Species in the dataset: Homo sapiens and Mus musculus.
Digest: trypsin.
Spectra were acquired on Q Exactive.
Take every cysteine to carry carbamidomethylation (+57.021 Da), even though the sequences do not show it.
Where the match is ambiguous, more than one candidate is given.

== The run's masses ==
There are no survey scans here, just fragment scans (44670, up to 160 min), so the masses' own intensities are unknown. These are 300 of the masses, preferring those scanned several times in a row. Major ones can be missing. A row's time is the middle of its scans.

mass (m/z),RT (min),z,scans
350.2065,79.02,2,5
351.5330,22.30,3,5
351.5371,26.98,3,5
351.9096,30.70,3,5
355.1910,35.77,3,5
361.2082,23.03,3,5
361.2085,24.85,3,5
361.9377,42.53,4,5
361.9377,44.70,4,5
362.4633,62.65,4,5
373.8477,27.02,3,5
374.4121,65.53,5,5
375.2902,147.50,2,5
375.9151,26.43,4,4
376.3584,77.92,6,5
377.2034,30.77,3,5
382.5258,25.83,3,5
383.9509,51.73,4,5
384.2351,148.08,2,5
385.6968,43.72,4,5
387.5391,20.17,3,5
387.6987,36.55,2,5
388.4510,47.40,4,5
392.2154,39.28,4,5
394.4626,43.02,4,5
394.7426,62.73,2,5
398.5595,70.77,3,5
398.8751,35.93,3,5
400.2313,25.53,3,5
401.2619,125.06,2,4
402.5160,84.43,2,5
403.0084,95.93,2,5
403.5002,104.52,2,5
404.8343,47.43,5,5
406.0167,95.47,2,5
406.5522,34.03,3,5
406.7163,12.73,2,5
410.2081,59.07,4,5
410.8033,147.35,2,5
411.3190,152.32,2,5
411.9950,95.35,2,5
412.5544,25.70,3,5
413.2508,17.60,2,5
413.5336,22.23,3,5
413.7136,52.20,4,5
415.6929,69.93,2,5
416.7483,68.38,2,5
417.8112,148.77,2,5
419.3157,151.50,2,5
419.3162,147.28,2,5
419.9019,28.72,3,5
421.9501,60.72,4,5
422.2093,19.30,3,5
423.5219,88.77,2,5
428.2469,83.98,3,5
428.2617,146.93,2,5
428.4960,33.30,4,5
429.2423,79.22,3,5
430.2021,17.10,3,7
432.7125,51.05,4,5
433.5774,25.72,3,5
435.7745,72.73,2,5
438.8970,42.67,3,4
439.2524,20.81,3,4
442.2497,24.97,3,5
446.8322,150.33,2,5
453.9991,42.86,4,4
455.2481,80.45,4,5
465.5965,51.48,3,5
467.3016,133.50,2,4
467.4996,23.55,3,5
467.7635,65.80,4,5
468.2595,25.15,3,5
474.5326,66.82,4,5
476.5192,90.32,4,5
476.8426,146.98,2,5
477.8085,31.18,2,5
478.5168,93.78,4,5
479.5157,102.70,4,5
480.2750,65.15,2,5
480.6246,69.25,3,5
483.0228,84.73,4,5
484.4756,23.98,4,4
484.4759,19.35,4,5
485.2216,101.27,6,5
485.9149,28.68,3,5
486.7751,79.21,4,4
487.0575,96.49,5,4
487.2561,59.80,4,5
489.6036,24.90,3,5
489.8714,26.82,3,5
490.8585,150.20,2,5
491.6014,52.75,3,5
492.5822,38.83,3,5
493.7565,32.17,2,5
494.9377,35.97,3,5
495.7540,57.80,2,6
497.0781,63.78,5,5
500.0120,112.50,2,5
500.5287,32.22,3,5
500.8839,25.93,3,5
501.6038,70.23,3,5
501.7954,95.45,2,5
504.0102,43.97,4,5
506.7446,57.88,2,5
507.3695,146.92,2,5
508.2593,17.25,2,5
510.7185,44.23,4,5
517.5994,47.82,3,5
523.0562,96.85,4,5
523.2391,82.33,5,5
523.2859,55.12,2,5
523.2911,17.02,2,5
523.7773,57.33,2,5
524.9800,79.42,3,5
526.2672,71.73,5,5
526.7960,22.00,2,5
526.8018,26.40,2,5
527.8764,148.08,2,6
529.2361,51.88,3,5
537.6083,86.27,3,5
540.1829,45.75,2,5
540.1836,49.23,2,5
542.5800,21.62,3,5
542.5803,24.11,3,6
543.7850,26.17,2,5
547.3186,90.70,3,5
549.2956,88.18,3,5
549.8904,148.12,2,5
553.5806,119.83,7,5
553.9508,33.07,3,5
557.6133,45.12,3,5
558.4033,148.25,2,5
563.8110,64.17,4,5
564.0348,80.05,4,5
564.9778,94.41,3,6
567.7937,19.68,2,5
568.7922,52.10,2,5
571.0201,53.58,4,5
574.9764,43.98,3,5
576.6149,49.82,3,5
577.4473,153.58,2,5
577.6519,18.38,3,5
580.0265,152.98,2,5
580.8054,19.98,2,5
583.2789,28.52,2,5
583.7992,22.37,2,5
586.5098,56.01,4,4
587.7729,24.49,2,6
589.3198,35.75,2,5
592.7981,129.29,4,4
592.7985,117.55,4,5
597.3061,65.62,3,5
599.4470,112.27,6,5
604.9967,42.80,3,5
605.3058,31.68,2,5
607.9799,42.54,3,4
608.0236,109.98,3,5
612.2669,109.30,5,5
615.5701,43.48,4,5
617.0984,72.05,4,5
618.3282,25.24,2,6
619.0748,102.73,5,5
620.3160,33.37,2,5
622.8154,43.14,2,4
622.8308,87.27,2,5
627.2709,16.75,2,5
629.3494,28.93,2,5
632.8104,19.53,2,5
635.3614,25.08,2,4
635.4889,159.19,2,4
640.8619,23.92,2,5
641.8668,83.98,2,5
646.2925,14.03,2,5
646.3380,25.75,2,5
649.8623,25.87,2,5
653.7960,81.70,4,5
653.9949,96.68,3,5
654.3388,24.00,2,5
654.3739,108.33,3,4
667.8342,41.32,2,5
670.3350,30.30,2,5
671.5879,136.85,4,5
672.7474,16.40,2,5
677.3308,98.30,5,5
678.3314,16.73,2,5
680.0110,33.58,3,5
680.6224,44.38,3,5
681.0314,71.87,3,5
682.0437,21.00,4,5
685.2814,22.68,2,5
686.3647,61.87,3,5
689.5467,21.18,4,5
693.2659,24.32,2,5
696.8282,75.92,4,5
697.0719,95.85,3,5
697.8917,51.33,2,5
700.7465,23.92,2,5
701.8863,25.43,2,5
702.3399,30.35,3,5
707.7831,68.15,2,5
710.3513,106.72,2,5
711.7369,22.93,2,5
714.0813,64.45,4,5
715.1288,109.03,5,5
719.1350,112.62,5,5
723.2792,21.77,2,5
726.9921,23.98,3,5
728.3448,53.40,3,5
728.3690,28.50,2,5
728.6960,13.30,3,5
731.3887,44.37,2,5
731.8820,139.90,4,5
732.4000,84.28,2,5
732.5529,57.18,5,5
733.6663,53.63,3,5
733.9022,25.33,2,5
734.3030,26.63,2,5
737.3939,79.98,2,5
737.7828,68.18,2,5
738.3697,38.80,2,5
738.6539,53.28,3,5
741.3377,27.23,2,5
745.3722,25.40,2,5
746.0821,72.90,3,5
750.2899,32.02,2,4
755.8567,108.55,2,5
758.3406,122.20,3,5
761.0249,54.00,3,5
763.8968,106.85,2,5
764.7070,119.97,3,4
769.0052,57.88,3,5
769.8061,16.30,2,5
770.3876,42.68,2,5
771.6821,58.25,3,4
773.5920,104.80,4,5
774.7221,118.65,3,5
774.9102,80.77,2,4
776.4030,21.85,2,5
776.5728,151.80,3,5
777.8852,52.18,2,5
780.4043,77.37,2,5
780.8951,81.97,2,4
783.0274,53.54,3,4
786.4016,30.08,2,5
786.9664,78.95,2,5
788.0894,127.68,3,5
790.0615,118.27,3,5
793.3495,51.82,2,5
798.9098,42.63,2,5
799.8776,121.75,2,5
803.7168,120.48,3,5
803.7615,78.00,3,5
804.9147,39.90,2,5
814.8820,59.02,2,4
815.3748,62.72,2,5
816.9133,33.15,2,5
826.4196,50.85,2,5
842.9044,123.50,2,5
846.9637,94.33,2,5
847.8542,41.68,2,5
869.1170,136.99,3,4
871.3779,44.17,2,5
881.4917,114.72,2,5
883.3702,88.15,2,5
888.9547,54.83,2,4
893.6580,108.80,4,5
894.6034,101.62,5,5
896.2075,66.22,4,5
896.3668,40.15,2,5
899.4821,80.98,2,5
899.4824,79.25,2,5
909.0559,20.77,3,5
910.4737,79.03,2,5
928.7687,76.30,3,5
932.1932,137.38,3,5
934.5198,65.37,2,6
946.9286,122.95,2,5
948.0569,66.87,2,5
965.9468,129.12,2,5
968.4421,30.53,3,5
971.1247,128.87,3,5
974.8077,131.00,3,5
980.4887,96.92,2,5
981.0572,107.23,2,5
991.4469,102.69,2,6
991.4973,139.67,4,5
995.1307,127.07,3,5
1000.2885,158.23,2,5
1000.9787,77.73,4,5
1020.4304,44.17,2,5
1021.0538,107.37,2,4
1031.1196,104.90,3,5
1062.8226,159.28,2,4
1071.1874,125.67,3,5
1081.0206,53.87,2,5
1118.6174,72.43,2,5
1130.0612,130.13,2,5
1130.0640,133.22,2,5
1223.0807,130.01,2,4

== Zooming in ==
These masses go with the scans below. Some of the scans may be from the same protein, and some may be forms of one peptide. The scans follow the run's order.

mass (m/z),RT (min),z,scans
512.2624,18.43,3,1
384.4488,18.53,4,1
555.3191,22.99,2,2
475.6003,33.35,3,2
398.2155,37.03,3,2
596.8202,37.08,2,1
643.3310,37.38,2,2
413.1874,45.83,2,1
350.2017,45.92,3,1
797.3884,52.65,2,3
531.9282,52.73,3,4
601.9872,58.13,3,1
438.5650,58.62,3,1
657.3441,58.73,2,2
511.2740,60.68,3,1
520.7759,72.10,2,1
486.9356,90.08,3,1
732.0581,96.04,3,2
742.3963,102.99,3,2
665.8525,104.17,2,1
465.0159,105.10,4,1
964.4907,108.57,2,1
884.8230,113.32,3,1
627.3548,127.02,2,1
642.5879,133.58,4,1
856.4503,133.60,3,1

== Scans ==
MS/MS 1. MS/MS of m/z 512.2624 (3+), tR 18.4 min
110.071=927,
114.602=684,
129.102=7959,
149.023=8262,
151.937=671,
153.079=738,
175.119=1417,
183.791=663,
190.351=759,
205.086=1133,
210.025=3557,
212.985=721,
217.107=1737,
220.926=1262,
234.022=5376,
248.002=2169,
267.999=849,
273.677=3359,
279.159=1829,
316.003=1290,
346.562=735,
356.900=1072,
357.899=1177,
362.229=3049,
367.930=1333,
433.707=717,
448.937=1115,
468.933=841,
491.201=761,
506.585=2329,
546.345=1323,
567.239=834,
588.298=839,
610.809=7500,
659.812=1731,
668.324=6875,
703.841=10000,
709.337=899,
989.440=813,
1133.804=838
Ions assigned:
175.119	y1 +R
546.345	y4 +SKR
273.677	y4++
610.809	y10++
668.324	y11++ +D
703.841	y12++ +A
989.440	b9
659.812	y11-NH3++
506.585	p-NH3+++
Call: KADGYNQPDSKRR (high)
Source protein: Heterogeneous nuclear ribonucleoprotein Q (SYNCRIP, O60506) (or a close relative)

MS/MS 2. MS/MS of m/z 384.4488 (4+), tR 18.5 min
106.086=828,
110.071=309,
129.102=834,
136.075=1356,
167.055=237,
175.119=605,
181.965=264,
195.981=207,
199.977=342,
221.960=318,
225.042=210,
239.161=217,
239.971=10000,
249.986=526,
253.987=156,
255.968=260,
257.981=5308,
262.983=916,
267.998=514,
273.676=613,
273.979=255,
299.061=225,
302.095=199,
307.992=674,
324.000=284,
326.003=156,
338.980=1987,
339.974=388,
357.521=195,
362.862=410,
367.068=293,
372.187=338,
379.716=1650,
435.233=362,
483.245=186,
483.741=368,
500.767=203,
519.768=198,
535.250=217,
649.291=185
Ions assigned:
175.119	y1 +R
273.676	y4++ +SKR
379.716	y6++ +PD
500.767	y8++ +NQ
372.187	b4
535.250	b5 +Y
649.291	b6 +N
435.233	y7-NH3++
136.075	imm(Y)
Call: KADGYNQPDSKRR (very high)
Source protein: Heterogeneous nuclear ribonucleoprotein Q (SYNCRIP, O60506) (or a close relative)

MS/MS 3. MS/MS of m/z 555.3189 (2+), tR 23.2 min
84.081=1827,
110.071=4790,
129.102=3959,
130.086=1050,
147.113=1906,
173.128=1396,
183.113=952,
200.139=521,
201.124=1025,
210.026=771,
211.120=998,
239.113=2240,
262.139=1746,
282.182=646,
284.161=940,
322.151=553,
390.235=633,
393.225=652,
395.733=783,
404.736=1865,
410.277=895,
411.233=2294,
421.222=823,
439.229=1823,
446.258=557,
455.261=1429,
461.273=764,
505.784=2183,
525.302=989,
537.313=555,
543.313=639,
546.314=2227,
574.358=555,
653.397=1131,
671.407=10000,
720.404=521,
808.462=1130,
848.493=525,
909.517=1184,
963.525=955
Ions assigned:
147.113	y1 +K
262.139	y2 +D
390.235	y3 +K
461.273	y4 +A
574.358	y5 +L
671.407	y6 +P
808.462	y7 +H
404.736	y7++
909.517	y8 +T
455.261	y8++
505.784	y9++ +T
201.124	b2 +VT
439.229	b4 +TH
720.404	b7 +PLA
848.493	b8 +K
963.525	b9 +D
129.102	y1-H2O
130.086	y1-NH3
653.397	y6-H2O
395.733	y7-H2O++
446.258	y8-H2O++
183.113	b2-H2O
284.161	b3-H2O
421.222	b4-H2O
173.128	a2
411.233	a4
546.314	p-H2O++
200.139	internal AK
211.120	internal TH-CO
239.113	internal TH
282.182	internal PLA
410.277	internal PLAK
525.302	internal PLAKD
84.081	imm(K-NH3)
110.071	imm(H)
Call: VTTHPLAKDK (very high)
Source protein: Parkinson disease protein 7 (PARK7, Q99497)

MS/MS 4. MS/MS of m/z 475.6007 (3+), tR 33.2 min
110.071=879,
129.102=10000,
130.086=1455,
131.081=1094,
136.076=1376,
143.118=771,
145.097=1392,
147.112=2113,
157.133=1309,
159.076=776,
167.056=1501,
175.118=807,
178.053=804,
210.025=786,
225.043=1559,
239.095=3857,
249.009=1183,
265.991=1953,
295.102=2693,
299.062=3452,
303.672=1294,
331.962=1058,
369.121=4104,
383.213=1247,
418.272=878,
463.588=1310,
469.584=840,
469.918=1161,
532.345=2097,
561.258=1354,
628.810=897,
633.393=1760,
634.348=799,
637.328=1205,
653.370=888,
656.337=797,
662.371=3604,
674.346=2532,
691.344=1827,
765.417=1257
Ions assigned:
147.112	y1 +K
532.345	y5
633.393	y6 +T
662.371	y13++
159.076	b2 +TG
691.344	b7
129.102	y1-H2O
130.086	y1-NH3
653.370	y13-H2O++
131.081	a2
469.918	p-NH3+++
136.076	imm(Y)
Call: TGGRVYGTTGTKVK (high)
Source protein: Pre-mRNA 3'-end-processing factor FIP1 (FIP1L1, Q6UN15)

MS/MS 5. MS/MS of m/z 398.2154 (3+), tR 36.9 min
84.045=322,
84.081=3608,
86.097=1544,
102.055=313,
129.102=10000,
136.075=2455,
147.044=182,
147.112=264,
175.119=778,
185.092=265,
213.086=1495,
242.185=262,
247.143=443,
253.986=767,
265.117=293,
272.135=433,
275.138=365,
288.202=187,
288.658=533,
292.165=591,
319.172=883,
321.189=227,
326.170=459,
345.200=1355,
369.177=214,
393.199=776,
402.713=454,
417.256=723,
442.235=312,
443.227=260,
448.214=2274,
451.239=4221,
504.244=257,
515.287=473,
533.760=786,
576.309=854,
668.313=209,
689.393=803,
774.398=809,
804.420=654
Ions assigned:
175.119	y1 +R
319.172	y3 +GS
448.214	y4 +E
576.309	y5 +K
288.658	y5++
689.393	y6 +L
345.200	y6++
804.420	y7 +D
402.713	y7++
451.239	y8++ +P
515.287	y9++ +K
292.165	b2 +YK
504.244	b4 +PD
442.235	y8-H2O++
275.138	b2-NH3
185.092	internal PD-CO
213.086	internal PD
242.185	internal LK
326.170	internal PDL
84.045	imm(E-H2O)
84.081	imm(K-NH3)
86.097	imm(L/I)
102.055	imm(E)
136.075	imm(Y)
Call: YKPDLKEGSR (very high)
Source protein: Protein SON (SON, P18583)

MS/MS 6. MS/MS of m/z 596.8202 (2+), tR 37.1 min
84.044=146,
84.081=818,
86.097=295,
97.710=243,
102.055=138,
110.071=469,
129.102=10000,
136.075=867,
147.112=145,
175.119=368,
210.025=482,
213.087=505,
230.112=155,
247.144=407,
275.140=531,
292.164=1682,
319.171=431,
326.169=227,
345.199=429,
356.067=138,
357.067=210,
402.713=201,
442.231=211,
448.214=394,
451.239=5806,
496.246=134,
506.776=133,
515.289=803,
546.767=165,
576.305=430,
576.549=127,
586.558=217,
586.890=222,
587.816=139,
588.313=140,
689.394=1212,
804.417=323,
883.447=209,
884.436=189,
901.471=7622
The same neutral mass as scan 5, at another charge and at about the same time. The peaks in common include that scan's y4, y5, y6, y6++, y7, y7++, y8++ and y9++.
Ions assigned:
175.119	y1 +R
319.171	y3 +GS
448.214	y4 +E
576.305	y5 +K
689.394	y6 +L
345.199	y6++
804.417	y7 +D
402.713	y7++
901.471	y8 +P
451.239	y8++
515.289	y9++ +K
292.164	b2 +YK
884.436	y8-NH3
442.231	y8-H2O++
506.776	y9-NH3++
275.140	b2-NH3
587.816	p-H2O++
213.087	internal PD
326.169	internal PDL
84.044	imm(E-H2O)
84.081	imm(K-NH3)
86.097	imm(L/I)
102.055	imm(E)
136.075	imm(Y)
588.313	p-H2O++ isotope
Call: YKPDLKEGSR (very high)
Source protein: Protein SON (SON, P18583)

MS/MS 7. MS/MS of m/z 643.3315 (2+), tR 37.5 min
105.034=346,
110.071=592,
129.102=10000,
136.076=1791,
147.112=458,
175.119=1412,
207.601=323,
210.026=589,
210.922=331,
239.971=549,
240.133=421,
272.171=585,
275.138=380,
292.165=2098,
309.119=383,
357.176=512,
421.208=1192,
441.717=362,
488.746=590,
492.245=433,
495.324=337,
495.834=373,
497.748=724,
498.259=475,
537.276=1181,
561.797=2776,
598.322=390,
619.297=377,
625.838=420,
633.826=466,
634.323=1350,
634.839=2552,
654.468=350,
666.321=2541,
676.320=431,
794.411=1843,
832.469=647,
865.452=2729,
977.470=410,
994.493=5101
Ions assigned:
175.119	y1 +R
537.276	y4 +SFQ
666.321	y5 +E
794.411	y6 +K
865.452	y7 +A
994.493	y8 +E
497.748	y8++
561.797	y9++ +K
292.165	b2 +YK
421.208	b3 +E
492.245	b4 +A
977.470	y8-NH3
488.746	y8-H2O++
275.138	b2-NH3
634.323	p-H2O++
136.076	imm(Y)
Call: YKEAKESFQR (very high)
Source protein: Pre-mRNA-processing factor 40 homolog A (PRPF40A, O75400)

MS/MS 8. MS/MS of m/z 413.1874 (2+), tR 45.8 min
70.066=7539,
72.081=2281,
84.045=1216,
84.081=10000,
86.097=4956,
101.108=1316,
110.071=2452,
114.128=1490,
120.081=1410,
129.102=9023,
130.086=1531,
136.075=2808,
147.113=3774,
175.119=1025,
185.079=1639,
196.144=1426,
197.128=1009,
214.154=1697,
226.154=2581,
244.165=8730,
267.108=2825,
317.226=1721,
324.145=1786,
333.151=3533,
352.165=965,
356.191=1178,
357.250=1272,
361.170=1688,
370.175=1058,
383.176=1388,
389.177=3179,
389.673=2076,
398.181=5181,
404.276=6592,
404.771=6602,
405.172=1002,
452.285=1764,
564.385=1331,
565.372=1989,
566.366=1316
Ions assigned: nothing assigned
Call: not identified

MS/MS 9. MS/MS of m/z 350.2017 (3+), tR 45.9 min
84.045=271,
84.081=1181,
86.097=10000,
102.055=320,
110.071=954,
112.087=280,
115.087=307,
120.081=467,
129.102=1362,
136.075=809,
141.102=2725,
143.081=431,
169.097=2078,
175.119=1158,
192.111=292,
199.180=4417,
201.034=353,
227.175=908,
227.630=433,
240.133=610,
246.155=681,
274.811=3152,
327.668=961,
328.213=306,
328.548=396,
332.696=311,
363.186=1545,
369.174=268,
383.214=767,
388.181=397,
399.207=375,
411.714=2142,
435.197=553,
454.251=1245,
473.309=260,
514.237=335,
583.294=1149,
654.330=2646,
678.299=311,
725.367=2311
Ions assigned:
175.119	y1 +R
246.155	y2 +A
383.214	y3 +H
192.111	y3++
454.251	y4 +A
227.630	y4++
583.294	y5 +E
654.330	y6 +A
327.668	y6++
725.367	y7 +A
363.186	y7++
411.714	y8++ +P
274.811	y8+++
227.175	b2 +LL
199.180	a2
115.087	internal AA-CO
141.102	internal PA-CO
143.081	internal AA
169.097	internal PA
240.133	internal PAA
369.174	internal PAAE
84.045	imm(E-H2O)
86.097	imm(L/I)
102.055	imm(E)
110.071	imm(H)
112.087	imm(R-NH3)
Call: LLPAAEAHAR (very high)
Source protein: Tripartite motif-containing protein 72 (TRIM72, Q6ZMU5)

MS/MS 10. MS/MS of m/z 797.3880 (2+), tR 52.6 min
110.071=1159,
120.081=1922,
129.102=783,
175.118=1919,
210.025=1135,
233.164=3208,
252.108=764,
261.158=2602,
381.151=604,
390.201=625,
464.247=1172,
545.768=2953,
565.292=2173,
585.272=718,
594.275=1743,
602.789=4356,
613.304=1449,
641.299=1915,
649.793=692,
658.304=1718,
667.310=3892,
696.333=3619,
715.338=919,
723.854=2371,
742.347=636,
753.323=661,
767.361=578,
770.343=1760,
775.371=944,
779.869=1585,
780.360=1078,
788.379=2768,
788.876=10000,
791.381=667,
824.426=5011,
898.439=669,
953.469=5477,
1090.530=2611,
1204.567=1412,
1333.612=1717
Ions assigned:
175.118	y1 +R
464.247	y4 +STT
565.292	y5 +T
696.333	y6 +M
824.426	y7 +K
953.469	y8 +E
1090.530	y9 +H
545.768	y9++
1204.567	y10 +N
602.789	y10++
1333.612	y11 +E
667.310	y11++
723.854	y12++ +L
261.158	b2 +FL
390.201	b3 +E
641.299	b5 +NH
770.343	b6 +E
898.439	b7 +K
594.275	y10-NH3++
658.304	y11-H2O++
715.338	y12-NH3++
753.323	b6-NH3
233.164	a2
613.304	a5
742.347	a6
788.379	p-H2O++
788.876	p-NH3++
252.108	internal NH
381.151	internal ENH
110.071	imm(H)
120.081	imm(F)
Call: FLENHEKMTSTTR (very high)
Source protein: Pre-mRNA-processing factor 40 homolog A (PRPF40A, O75400)

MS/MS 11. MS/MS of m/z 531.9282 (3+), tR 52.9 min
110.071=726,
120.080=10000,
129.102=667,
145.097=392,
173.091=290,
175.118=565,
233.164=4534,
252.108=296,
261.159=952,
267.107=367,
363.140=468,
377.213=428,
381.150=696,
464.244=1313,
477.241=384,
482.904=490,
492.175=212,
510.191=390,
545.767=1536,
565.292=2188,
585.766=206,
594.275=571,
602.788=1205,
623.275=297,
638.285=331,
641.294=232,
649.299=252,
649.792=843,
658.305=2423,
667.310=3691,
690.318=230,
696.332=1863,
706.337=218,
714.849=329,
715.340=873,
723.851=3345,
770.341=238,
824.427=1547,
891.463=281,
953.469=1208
Same neutral mass as scan 10, at another charge and at about the same time. Recurring here: scan 10's y5, y6, y7, y8, y9++, y10++, y11++ and y12++.
Ions assigned:
175.118	y1 +R
377.213	y3 +TT
464.244	y4 +S
565.292	y5 +T
696.332	y6 +M
824.427	y7 +K
953.469	y8 +E
477.241	y8++
545.767	y9++ +H
602.788	y10++ +N
667.310	y11++ +E
723.851	y12++ +L
482.904	y12+++
261.159	b2 +FL
770.341	b6
594.275	y10-NH3++
658.305	y11-H2O++
714.849	y12-H2O++
715.340	y12-NH3++
233.164	a2
252.108	internal NH
267.107	internal HE
363.140	internal ENH-H2O
381.150	internal ENH
510.191	internal ENHE
110.071	imm(H)
120.080	imm(F)
Call: FLENHEKMTSTTR (very high)
Source protein: Pre-mRNA-processing factor 40 homolog A (PRPF40A, O75400)

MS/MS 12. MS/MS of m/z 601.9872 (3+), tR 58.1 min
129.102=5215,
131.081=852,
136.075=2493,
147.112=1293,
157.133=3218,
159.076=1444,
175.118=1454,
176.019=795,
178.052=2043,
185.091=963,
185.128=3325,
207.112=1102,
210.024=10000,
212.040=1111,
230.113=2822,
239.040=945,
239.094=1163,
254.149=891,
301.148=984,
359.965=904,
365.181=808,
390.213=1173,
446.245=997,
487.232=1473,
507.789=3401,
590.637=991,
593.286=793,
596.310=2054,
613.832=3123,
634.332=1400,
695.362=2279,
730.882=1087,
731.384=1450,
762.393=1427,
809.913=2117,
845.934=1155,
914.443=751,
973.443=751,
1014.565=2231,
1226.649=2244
Ions assigned:
147.112	y1 +K
446.245	y4 +PMA
1014.565	y9
507.789	y9++
1226.649	y11 +PD
613.832	y11++
695.362	y12++ +Y
730.882	y13++ +A
809.913	y15++ +SA
185.128	b2 +LA
129.102	y1-H2O
254.149	b3-H2O
157.133	a2
230.113	internal ASA
301.148	internal ASAA
136.075	imm(Y)
731.384	y13++ isotope
Call: LASAAYPDPSKQKPMAK selected as M+1 (high)
Source protein: Tyrosine--tRNA ligase, cytoplasmic (YARS1, P54577)

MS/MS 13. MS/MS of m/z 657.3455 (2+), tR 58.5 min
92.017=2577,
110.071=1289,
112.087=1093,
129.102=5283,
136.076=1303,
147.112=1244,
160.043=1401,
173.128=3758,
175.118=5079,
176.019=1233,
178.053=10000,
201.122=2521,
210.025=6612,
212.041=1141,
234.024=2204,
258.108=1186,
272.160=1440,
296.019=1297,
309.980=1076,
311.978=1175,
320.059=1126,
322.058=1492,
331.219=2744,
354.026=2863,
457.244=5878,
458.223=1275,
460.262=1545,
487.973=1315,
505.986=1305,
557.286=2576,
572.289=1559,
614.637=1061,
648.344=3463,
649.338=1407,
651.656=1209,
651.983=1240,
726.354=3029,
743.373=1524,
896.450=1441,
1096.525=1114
Ions assigned:
175.118	y1 +R
331.219	y2 +R
460.262	y3 +E
743.373	y6 +GPE
457.244	y8++ +GI
557.286	y10++ +AE
201.122	b2 +SI
272.160	b3 +A
458.223	b5 +EG
726.354	y6-NH3
896.450	y8-NH3
173.128	a2
258.108	internal AEG
112.087	imm(R-NH3)
Call: SIAEGIGPEERR (very high)
Source protein: Gem-associated protein 4 (GEMIN4, P57678)

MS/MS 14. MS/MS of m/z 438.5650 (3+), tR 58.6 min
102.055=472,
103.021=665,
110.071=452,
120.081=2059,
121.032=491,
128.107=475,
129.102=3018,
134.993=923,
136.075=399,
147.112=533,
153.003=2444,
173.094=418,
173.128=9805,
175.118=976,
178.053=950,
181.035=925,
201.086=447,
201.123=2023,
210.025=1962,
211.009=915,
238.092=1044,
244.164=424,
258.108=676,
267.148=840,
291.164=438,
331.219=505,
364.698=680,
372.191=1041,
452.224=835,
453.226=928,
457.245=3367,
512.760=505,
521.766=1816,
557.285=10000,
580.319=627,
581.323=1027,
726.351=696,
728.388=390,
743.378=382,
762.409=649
The same neutral mass as scan 13, in a different charge state and at about the same time. The peaks in common include that scan's b2, y1, y2, y6, y8++ and y10++.
Ions assigned:
175.118	y1 +R
331.219	y2 +R
743.378	y6
372.191	y6++
457.245	y8++ +GI
521.766	y9++ +E
557.285	y10++ +A
201.123	b2 +SI
726.351	y6-NH3
512.760	y9-H2O++
173.128	a2
244.164	a3
201.086	internal AE
258.108	internal AEG
102.055	imm(E)
Call: SIAEGIGPEERR (very high)
Source protein: Gem-associated protein 4 (GEMIN4, P57678)

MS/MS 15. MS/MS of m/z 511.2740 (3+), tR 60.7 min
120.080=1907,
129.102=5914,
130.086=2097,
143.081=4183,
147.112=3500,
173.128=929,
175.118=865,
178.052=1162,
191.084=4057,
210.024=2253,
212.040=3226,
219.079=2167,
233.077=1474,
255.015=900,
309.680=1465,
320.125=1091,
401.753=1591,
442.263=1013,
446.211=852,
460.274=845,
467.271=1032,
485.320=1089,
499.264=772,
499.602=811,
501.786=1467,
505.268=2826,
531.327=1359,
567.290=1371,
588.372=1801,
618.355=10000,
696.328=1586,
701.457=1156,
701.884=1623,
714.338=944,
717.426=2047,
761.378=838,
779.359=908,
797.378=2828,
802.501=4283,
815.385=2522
Ions assigned:
531.327	y4
618.355	y5 +S
309.680	y5++
717.426	y6 +V
701.884	y12++
714.338	b6
815.385	b7 +T
567.290	b5-H2O
696.328	b6-H2O
797.378	b7-H2O
505.268	p-H2O+++
485.320	internal SLRK
Call: EGIREETVSLRKD (high)
Source protein: Proteasome subunit beta type-1 (PSMB1, P20618)

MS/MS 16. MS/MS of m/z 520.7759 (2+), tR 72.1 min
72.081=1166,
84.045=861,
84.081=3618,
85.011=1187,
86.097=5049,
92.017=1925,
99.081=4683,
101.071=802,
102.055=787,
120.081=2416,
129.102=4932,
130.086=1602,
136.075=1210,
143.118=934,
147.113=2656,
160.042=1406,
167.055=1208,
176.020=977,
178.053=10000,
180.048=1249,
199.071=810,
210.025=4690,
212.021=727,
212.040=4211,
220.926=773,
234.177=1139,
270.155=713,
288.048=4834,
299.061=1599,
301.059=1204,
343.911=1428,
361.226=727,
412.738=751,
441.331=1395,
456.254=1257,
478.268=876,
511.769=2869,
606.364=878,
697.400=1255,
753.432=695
Ions assigned:
147.113	y1 +K
478.268	y4 +SML
606.364	y5 +K
753.432	y6 +F
412.738	y7++ +A
456.254	y8++ +S
129.102	y1-H2O
130.086	y1-NH3
199.071	b2-H2O
102.055	a1
511.769	p-H2O++
84.045	imm(E-H2O)
84.081	imm(K-NH3)
86.097	imm(L/I)
120.081	imm(F)
Call: ESAFKSMLK (very high)
Source protein: Pre-mRNA-processing factor 40 homolog A (PRPF40A, O75400)

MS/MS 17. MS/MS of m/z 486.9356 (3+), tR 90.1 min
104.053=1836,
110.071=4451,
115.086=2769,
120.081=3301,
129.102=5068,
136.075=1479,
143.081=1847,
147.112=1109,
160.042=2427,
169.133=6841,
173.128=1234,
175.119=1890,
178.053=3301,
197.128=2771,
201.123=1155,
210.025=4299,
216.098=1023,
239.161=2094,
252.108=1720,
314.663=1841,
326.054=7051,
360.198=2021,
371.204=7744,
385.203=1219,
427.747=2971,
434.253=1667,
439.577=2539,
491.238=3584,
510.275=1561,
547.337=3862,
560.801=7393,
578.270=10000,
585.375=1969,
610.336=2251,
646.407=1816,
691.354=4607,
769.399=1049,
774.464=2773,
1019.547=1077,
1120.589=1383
Ions assigned:
147.112	y1 +K
434.253	y3 +MR
547.337	y4 +L
646.407	y5 +V
774.464	y7 +GA
1019.547	y10 +GGM
510.275	y10++
1120.589	y11 +T
560.801	y11++
610.336	y12++ +V
439.577	y13+++ +P
143.081	b2 +AA
129.102	y1-H2O
115.086	a2
216.098	internal TGG
104.053	imm(M)
Call: AAPVTGGMGAVLMRK (very high)
Source protein: Protein SON (SON, P18583)
Apparently also in the isolation window: HNKEFLLSMANR (3+, m/z 487.25): y1 175.119, b2 252.108, y3 360.198, y4 491.238, y5 578.270, y6 691.354, b6 769.399

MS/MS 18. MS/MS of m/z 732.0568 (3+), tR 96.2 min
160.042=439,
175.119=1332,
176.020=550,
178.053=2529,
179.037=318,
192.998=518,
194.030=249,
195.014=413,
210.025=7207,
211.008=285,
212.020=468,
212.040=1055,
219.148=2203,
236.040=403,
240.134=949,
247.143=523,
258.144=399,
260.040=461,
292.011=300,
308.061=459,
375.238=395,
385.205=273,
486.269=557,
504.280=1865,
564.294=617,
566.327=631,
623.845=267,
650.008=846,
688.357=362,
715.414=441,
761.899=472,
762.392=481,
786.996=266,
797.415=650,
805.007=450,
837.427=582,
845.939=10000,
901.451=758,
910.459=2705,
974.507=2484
Ions assigned:
175.119	y1 +R
566.327	y9++
623.845	y10++ +D
688.357	y11++ +E
761.899	y12++ +F
797.415	y13++ +A
845.939	y14++ +P
910.459	y15++ +E
974.507	y16++ +K
650.008	y16+++
247.143	b2 +FV
375.238	b3 +K
504.280	b4 +E
837.427	y14-NH3++
901.451	y15-H2O++
486.269	b4-H2O
219.148	a2
240.134	internal KE-H2O
258.144	internal KE
Call: FVKEPAFEDITLESERKR (very high)
Source protein: Pre-mRNA-processing factor 40 homolog A (PRPF40A, O75400)

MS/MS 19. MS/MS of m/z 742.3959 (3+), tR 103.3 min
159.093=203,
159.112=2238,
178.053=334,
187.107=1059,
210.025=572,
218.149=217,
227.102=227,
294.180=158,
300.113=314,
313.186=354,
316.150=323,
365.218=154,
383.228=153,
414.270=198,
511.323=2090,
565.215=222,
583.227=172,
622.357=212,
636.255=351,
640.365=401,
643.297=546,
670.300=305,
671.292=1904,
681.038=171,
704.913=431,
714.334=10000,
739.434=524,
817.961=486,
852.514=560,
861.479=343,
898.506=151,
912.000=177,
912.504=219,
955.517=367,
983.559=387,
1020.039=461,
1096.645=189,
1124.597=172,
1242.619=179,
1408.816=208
Ions assigned:
218.149	y2 +AK
159.112	y3++ +V
414.270	y4 +P
511.323	y5 +P
640.365	y6 +E
739.434	y7 +V
852.514	y8 +L
983.559	y9 +M
1096.645	y10 +I
1408.816	y13 +PSK
704.913	y13++
817.961	y15++ +PE
861.479	y16++ +S
912.000	y17++ +T
955.517	y18++ +S
1020.039	y19++ +E
187.107	b2 +SV
316.150	b3 +E
1242.619	b12
622.357	y6-H2O
670.300	b7-H2O
227.102	internal PE
294.180	internal PPV
313.186	internal PSK
365.218	internal PPVA
912.504	y17++ isotope
Call: SVESTSPEPSKIMLVEPPVAK (very high)
Source protein: Protein SON (SON, P18583)

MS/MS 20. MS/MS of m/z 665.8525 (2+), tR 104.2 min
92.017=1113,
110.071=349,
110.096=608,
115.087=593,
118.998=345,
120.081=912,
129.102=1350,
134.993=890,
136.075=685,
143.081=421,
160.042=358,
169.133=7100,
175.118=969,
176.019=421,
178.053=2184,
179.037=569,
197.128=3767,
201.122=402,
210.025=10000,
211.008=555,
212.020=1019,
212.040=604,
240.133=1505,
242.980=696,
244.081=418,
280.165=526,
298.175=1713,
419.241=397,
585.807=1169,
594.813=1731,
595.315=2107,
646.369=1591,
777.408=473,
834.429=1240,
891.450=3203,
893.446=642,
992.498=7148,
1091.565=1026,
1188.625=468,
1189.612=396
Relative to scan 17, this peptide measures about 128.09 Da lighter. The peaks in common include that scan's b2. Shifted by that mass: that scan's y4 to 419.241 (y3 here), y7 to 646.369 (y6 here), y10 to 891.450 (y9 here), y11 to 992.498 (y10 here).
Ions assigned:
175.118	y1 +R
419.241	y3 +LM
646.369	y6 +GAV
777.408	y7 +M
834.429	y8 +G
891.450	y9 +G
992.498	y10 +T
1091.565	y11 +V
1188.625	y12 +P
594.813	y12++
143.081	b2 +AA
240.133	b3 +P
585.807	y12-H2O++
115.087	a2
280.165	internal PVT-H2O
298.175	internal PVT
595.315	y12++ isotope
Call: AAPVTGGMGAVLMR (very high)
Source protein: Protein SON (SON, P18583)

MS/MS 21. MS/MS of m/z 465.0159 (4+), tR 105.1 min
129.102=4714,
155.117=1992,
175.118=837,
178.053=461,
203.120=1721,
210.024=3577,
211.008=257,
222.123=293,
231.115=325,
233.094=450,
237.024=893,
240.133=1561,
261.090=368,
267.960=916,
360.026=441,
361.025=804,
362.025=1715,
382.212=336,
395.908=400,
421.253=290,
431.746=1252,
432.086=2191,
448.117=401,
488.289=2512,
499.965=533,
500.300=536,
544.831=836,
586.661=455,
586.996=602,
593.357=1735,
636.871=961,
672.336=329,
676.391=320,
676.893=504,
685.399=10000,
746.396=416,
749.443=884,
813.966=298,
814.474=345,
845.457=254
Ions assigned:
175.118	y1 +R
421.253	y3 +FV
382.212	y6++ +GRE
431.746	y7++ +V
488.289	y8++ +L
544.831	y9++ +L
593.357	y10++ +P
395.908	y10+++
636.871	y11++ +S
685.399	y12++ +P
749.443	y13++ +K
499.965	y13+++
813.966	y14++ +E
586.661	y15+++ +M
231.115	b2 +VM
672.336	b6
746.396	y6-NH3
845.457	y7-NH3
676.391	y12-H2O++
203.120	a2
233.094	internal ME-CO
261.090	internal ME
500.300	y13+++ isotope
586.996	y15+++ isotope
676.893	y12-H2O++ isotope
814.474	y14++ isotope
Call: VMEKPSPLLVGREFVR (very high)
Source protein: Ras GTPase-activating protein-binding protein 1 (G3BP1, Q13283) (or a close relative)

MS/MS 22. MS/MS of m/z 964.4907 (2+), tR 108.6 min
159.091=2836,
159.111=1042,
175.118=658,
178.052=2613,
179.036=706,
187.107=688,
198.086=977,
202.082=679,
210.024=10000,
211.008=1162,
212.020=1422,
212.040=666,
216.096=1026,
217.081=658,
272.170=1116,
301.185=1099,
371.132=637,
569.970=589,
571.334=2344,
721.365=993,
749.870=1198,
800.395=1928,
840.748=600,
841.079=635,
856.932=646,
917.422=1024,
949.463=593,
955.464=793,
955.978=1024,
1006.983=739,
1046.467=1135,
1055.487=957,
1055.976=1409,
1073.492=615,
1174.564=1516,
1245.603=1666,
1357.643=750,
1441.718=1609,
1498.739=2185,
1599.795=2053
Ions assigned:
175.118	y1 +R
272.170	y2 +P
571.334	y4 +LW
917.422	y7 +CAD
1046.467	y8 +E
1174.564	y9 +K
1245.603	y10 +A
1441.718	y12 +PV
721.365	y12++
1498.739	y13 +G
749.870	y13++
1599.795	y14 +T
800.395	y14++
856.932	y15++ +I
216.096	b3 +GSA
1357.643	b14
198.086	b3-H2O
955.464	p-H2O++
955.978	p-NH3++
159.091	imm(W)
Call: GSAITGPVAKECADLWPR (very high)
Source protein: Large ribosomal subunit protein uL14 (RPL23, P62829)

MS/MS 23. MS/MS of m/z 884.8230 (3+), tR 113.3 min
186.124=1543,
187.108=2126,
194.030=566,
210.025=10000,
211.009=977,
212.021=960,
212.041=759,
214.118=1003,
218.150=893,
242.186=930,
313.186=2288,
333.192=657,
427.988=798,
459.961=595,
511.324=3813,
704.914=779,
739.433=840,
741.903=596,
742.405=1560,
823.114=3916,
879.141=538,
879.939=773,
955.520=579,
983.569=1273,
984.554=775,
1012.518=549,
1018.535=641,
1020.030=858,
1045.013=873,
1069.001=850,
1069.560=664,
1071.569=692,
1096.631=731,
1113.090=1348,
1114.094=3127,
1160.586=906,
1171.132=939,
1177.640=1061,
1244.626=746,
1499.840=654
Relative to scan 19, the neutral mass is about 427.28 Da heavier. Shared peaks include that scan's y2, y5, y7, y9, y10, y13++, y18++ and y19++.
Ions assigned:
218.150	y2 +AK
511.324	y5 +PPV
739.433	y7 +VE
983.569	y9 +ML
1096.631	y10 +I
704.914	y13++ +PSK
955.520	y18++
1020.030	y19++ +E
1069.560	y20++ +V
1113.090	y21++ +S
187.108	b2 +SV
1018.535	b10
1244.626	b12 +PE
1071.569	b20++
879.141	p-NH3+++
313.186	internal PSK
Call: SVLKSVESTSPEPSKIMLVEPPVAK (very high)
Source protein: Protein SON (SON, P18583)

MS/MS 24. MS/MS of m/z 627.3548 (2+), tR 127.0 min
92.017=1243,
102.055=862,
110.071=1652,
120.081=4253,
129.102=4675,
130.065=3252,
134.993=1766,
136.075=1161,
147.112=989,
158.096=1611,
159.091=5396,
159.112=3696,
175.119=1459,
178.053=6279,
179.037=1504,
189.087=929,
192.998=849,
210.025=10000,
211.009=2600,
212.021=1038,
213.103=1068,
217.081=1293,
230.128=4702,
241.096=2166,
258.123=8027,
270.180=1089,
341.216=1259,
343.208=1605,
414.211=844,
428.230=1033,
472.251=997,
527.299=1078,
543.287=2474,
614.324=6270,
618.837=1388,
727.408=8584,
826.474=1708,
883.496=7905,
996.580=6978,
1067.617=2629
Ions assigned:
175.119	y1 +R
343.208	y3 +AP
472.251	y4 +E
543.287	y5 +A
614.324	y6 +A
727.408	y7 +I
826.474	y8 +V
883.496	y9 +G
996.580	y10 +L
1067.617	y11 +A
258.123	b2 +WA
428.230	b4 +LG
527.299	b5 +V
230.128	a2
618.837	p-NH3++
270.180	internal LGV
341.216	internal ALGV
102.055	imm(E)
159.091	imm(W)
Call: WALGVIAAEAPR (very high)
Source protein: Tripartite motif-containing protein 72 (TRIM72, Q6ZMU5)

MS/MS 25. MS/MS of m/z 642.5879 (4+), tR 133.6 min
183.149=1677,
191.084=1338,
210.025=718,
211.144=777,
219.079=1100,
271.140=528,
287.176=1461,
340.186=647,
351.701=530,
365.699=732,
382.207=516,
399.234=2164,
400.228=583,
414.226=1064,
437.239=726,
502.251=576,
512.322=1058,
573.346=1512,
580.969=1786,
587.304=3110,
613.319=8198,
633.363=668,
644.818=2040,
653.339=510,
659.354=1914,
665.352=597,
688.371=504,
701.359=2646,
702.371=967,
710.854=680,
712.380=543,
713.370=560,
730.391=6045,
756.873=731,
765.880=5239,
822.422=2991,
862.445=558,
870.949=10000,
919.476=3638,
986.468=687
Ions assigned:
573.346	y4
287.176	y4++
688.371	y5 +D
502.251	y7++ +WE
587.304	y9++ +AV
644.818	y10++ +D
701.359	y11++ +L
765.880	y12++ +E
822.422	y13++ +I
870.949	y14++ +P
580.969	y14+++
919.476	y15++ +P
613.319	y15+++
219.079	b2 +SM
659.354	b6
730.391	b7 +A
365.699	b7++
414.226	b8++ +P
986.468	y7-NH3
756.873	y12-H2O++
712.380	b7-H2O
713.370	b7-NH3
191.084	a2
183.149	internal PI-CO
211.144	internal PI
271.140	internal QAA
340.186	internal PIE
399.234	internal IRE
437.239	internal PPIE
665.352	internal PPIELD
Call: SMLKQAAPPIELDAVWEDIRER (very high)
Source protein: Pre-mRNA-processing factor 40 homolog A (PRPF40A, O75400)

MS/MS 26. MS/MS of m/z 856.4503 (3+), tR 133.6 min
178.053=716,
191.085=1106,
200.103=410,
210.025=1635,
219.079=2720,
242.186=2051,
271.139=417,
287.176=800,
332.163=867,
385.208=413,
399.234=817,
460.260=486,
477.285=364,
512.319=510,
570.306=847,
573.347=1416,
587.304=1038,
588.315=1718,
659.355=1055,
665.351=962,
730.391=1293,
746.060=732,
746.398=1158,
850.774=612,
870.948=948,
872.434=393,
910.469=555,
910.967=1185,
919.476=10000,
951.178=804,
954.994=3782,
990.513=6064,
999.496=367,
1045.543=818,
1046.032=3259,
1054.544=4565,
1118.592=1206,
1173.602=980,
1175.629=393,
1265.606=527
Same neutral mass as scan 25, at another charge and at about the same time. Shared peaks include scan 25's b2, b6, b7, y4, y4++, y9++, y14++ and y15++.
Ions assigned:
573.347	y4
287.176	y4++
1173.602	y9
587.304	y9++
870.948	y14++
919.476	y15++ +P
954.994	y16++ +A
990.513	y17++ +A
1118.592	y19++ +KQ
746.060	y19+++
219.079	b2 +SM
332.163	b3 +L
460.260	b4 +K
588.315	b5 +Q
659.355	b6 +A
730.391	b7 +A
1054.544	b19++
910.469	y15-H2O++
910.967	y15-NH3++
570.306	b5-H2O
1045.543	b19-H2O++
1046.032	b19-NH3++
191.085	a2
850.774	p-NH3+++
200.103	internal QA
242.186	internal LK
271.139	internal QAA
399.234	internal IRE
665.351	internal PPIELD
746.398	y19+++ isotope
Call: SMLKQAAPPIELDAVWEDIRER (high)
Source protein: Pre-mRNA-processing factor 40 homolog A (PRPF40A, O75400)

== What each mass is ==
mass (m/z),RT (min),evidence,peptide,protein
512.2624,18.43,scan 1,KADGYNQPDSKRR,SYNCRIP (or a close relative)
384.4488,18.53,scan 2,KADGYNQPDSKRR,SYNCRIP (or a close relative)
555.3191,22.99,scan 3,VTTHPLAKDK,PARK7
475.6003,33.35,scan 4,TGGRVYGTTGTKVK,FIP1L1
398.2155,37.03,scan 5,YKPDLKEGSR,SON
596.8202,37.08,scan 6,YKPDLKEGSR,SON
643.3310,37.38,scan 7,YKEAKESFQR,PRPF40A
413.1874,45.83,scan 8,unassigned,-
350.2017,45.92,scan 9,LLPAAEAHAR,TRIM72
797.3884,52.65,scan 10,FLENHEKMTSTTR,PRPF40A
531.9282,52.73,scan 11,FLENHEKMTSTTR,PRPF40A
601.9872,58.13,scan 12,LASAAYPDPSKQKPMAK selected as M+1,YARS1
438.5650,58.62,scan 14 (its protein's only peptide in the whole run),SIAEGIGPEERR,GEMIN4 (rests on one peptide)
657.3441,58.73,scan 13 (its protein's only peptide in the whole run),SIAEGIGPEERR,GEMIN4 (rests on one peptide)
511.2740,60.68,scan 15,EGIREETVSLRKD,PSMB1
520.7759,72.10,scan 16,ESAFKSMLK,PRPF40A
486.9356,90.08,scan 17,AAPVTGGMGAVLMRK,SON
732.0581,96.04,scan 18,FVKEPAFEDITLESERKR,PRPF40A
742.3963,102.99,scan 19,SVESTSPEPSKIMLVEPPVAK,SON
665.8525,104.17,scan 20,AAPVTGGMGAVLMR,SON
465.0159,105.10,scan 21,VMEKPSPLLVGREFVR,G3BP1 (or a close relative)
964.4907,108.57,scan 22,GSAITGPVAKECADLWPR,RPL23
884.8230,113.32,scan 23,SVLKSVESTSPEPSKIMLVEPPVAK,SON
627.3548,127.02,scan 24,WALGVIAAEAPR,TRIM72
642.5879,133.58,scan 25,SMLKQAAPPIELDAVWEDIRER,PRPF40A
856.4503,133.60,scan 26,SMLKQAAPPIELDAVWEDIRER,PRPF40A

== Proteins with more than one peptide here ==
- Scans 5, 6, 17, 19, 20 and 23: 5 peptides of Protein SON (SON, P18583). These scans cover residues 79-88, 274-298 and 2301-2315 of its 2426 residues.
- Scans 7, 10, 11, 16, 18, 25 and 26: 5 peptides of Pre-mRNA-processing factor 40 homolog A (PRPF40A, O75400). These scans cover residues 460-482 and 747-791 of its 957 residues.
- Scans 9 and 24: 2 peptides of Tripartite motif-containing protein 72 (TRIM72, Q6ZMU5). These scans cover residues 119-128 and 357-368 of its 477 residues.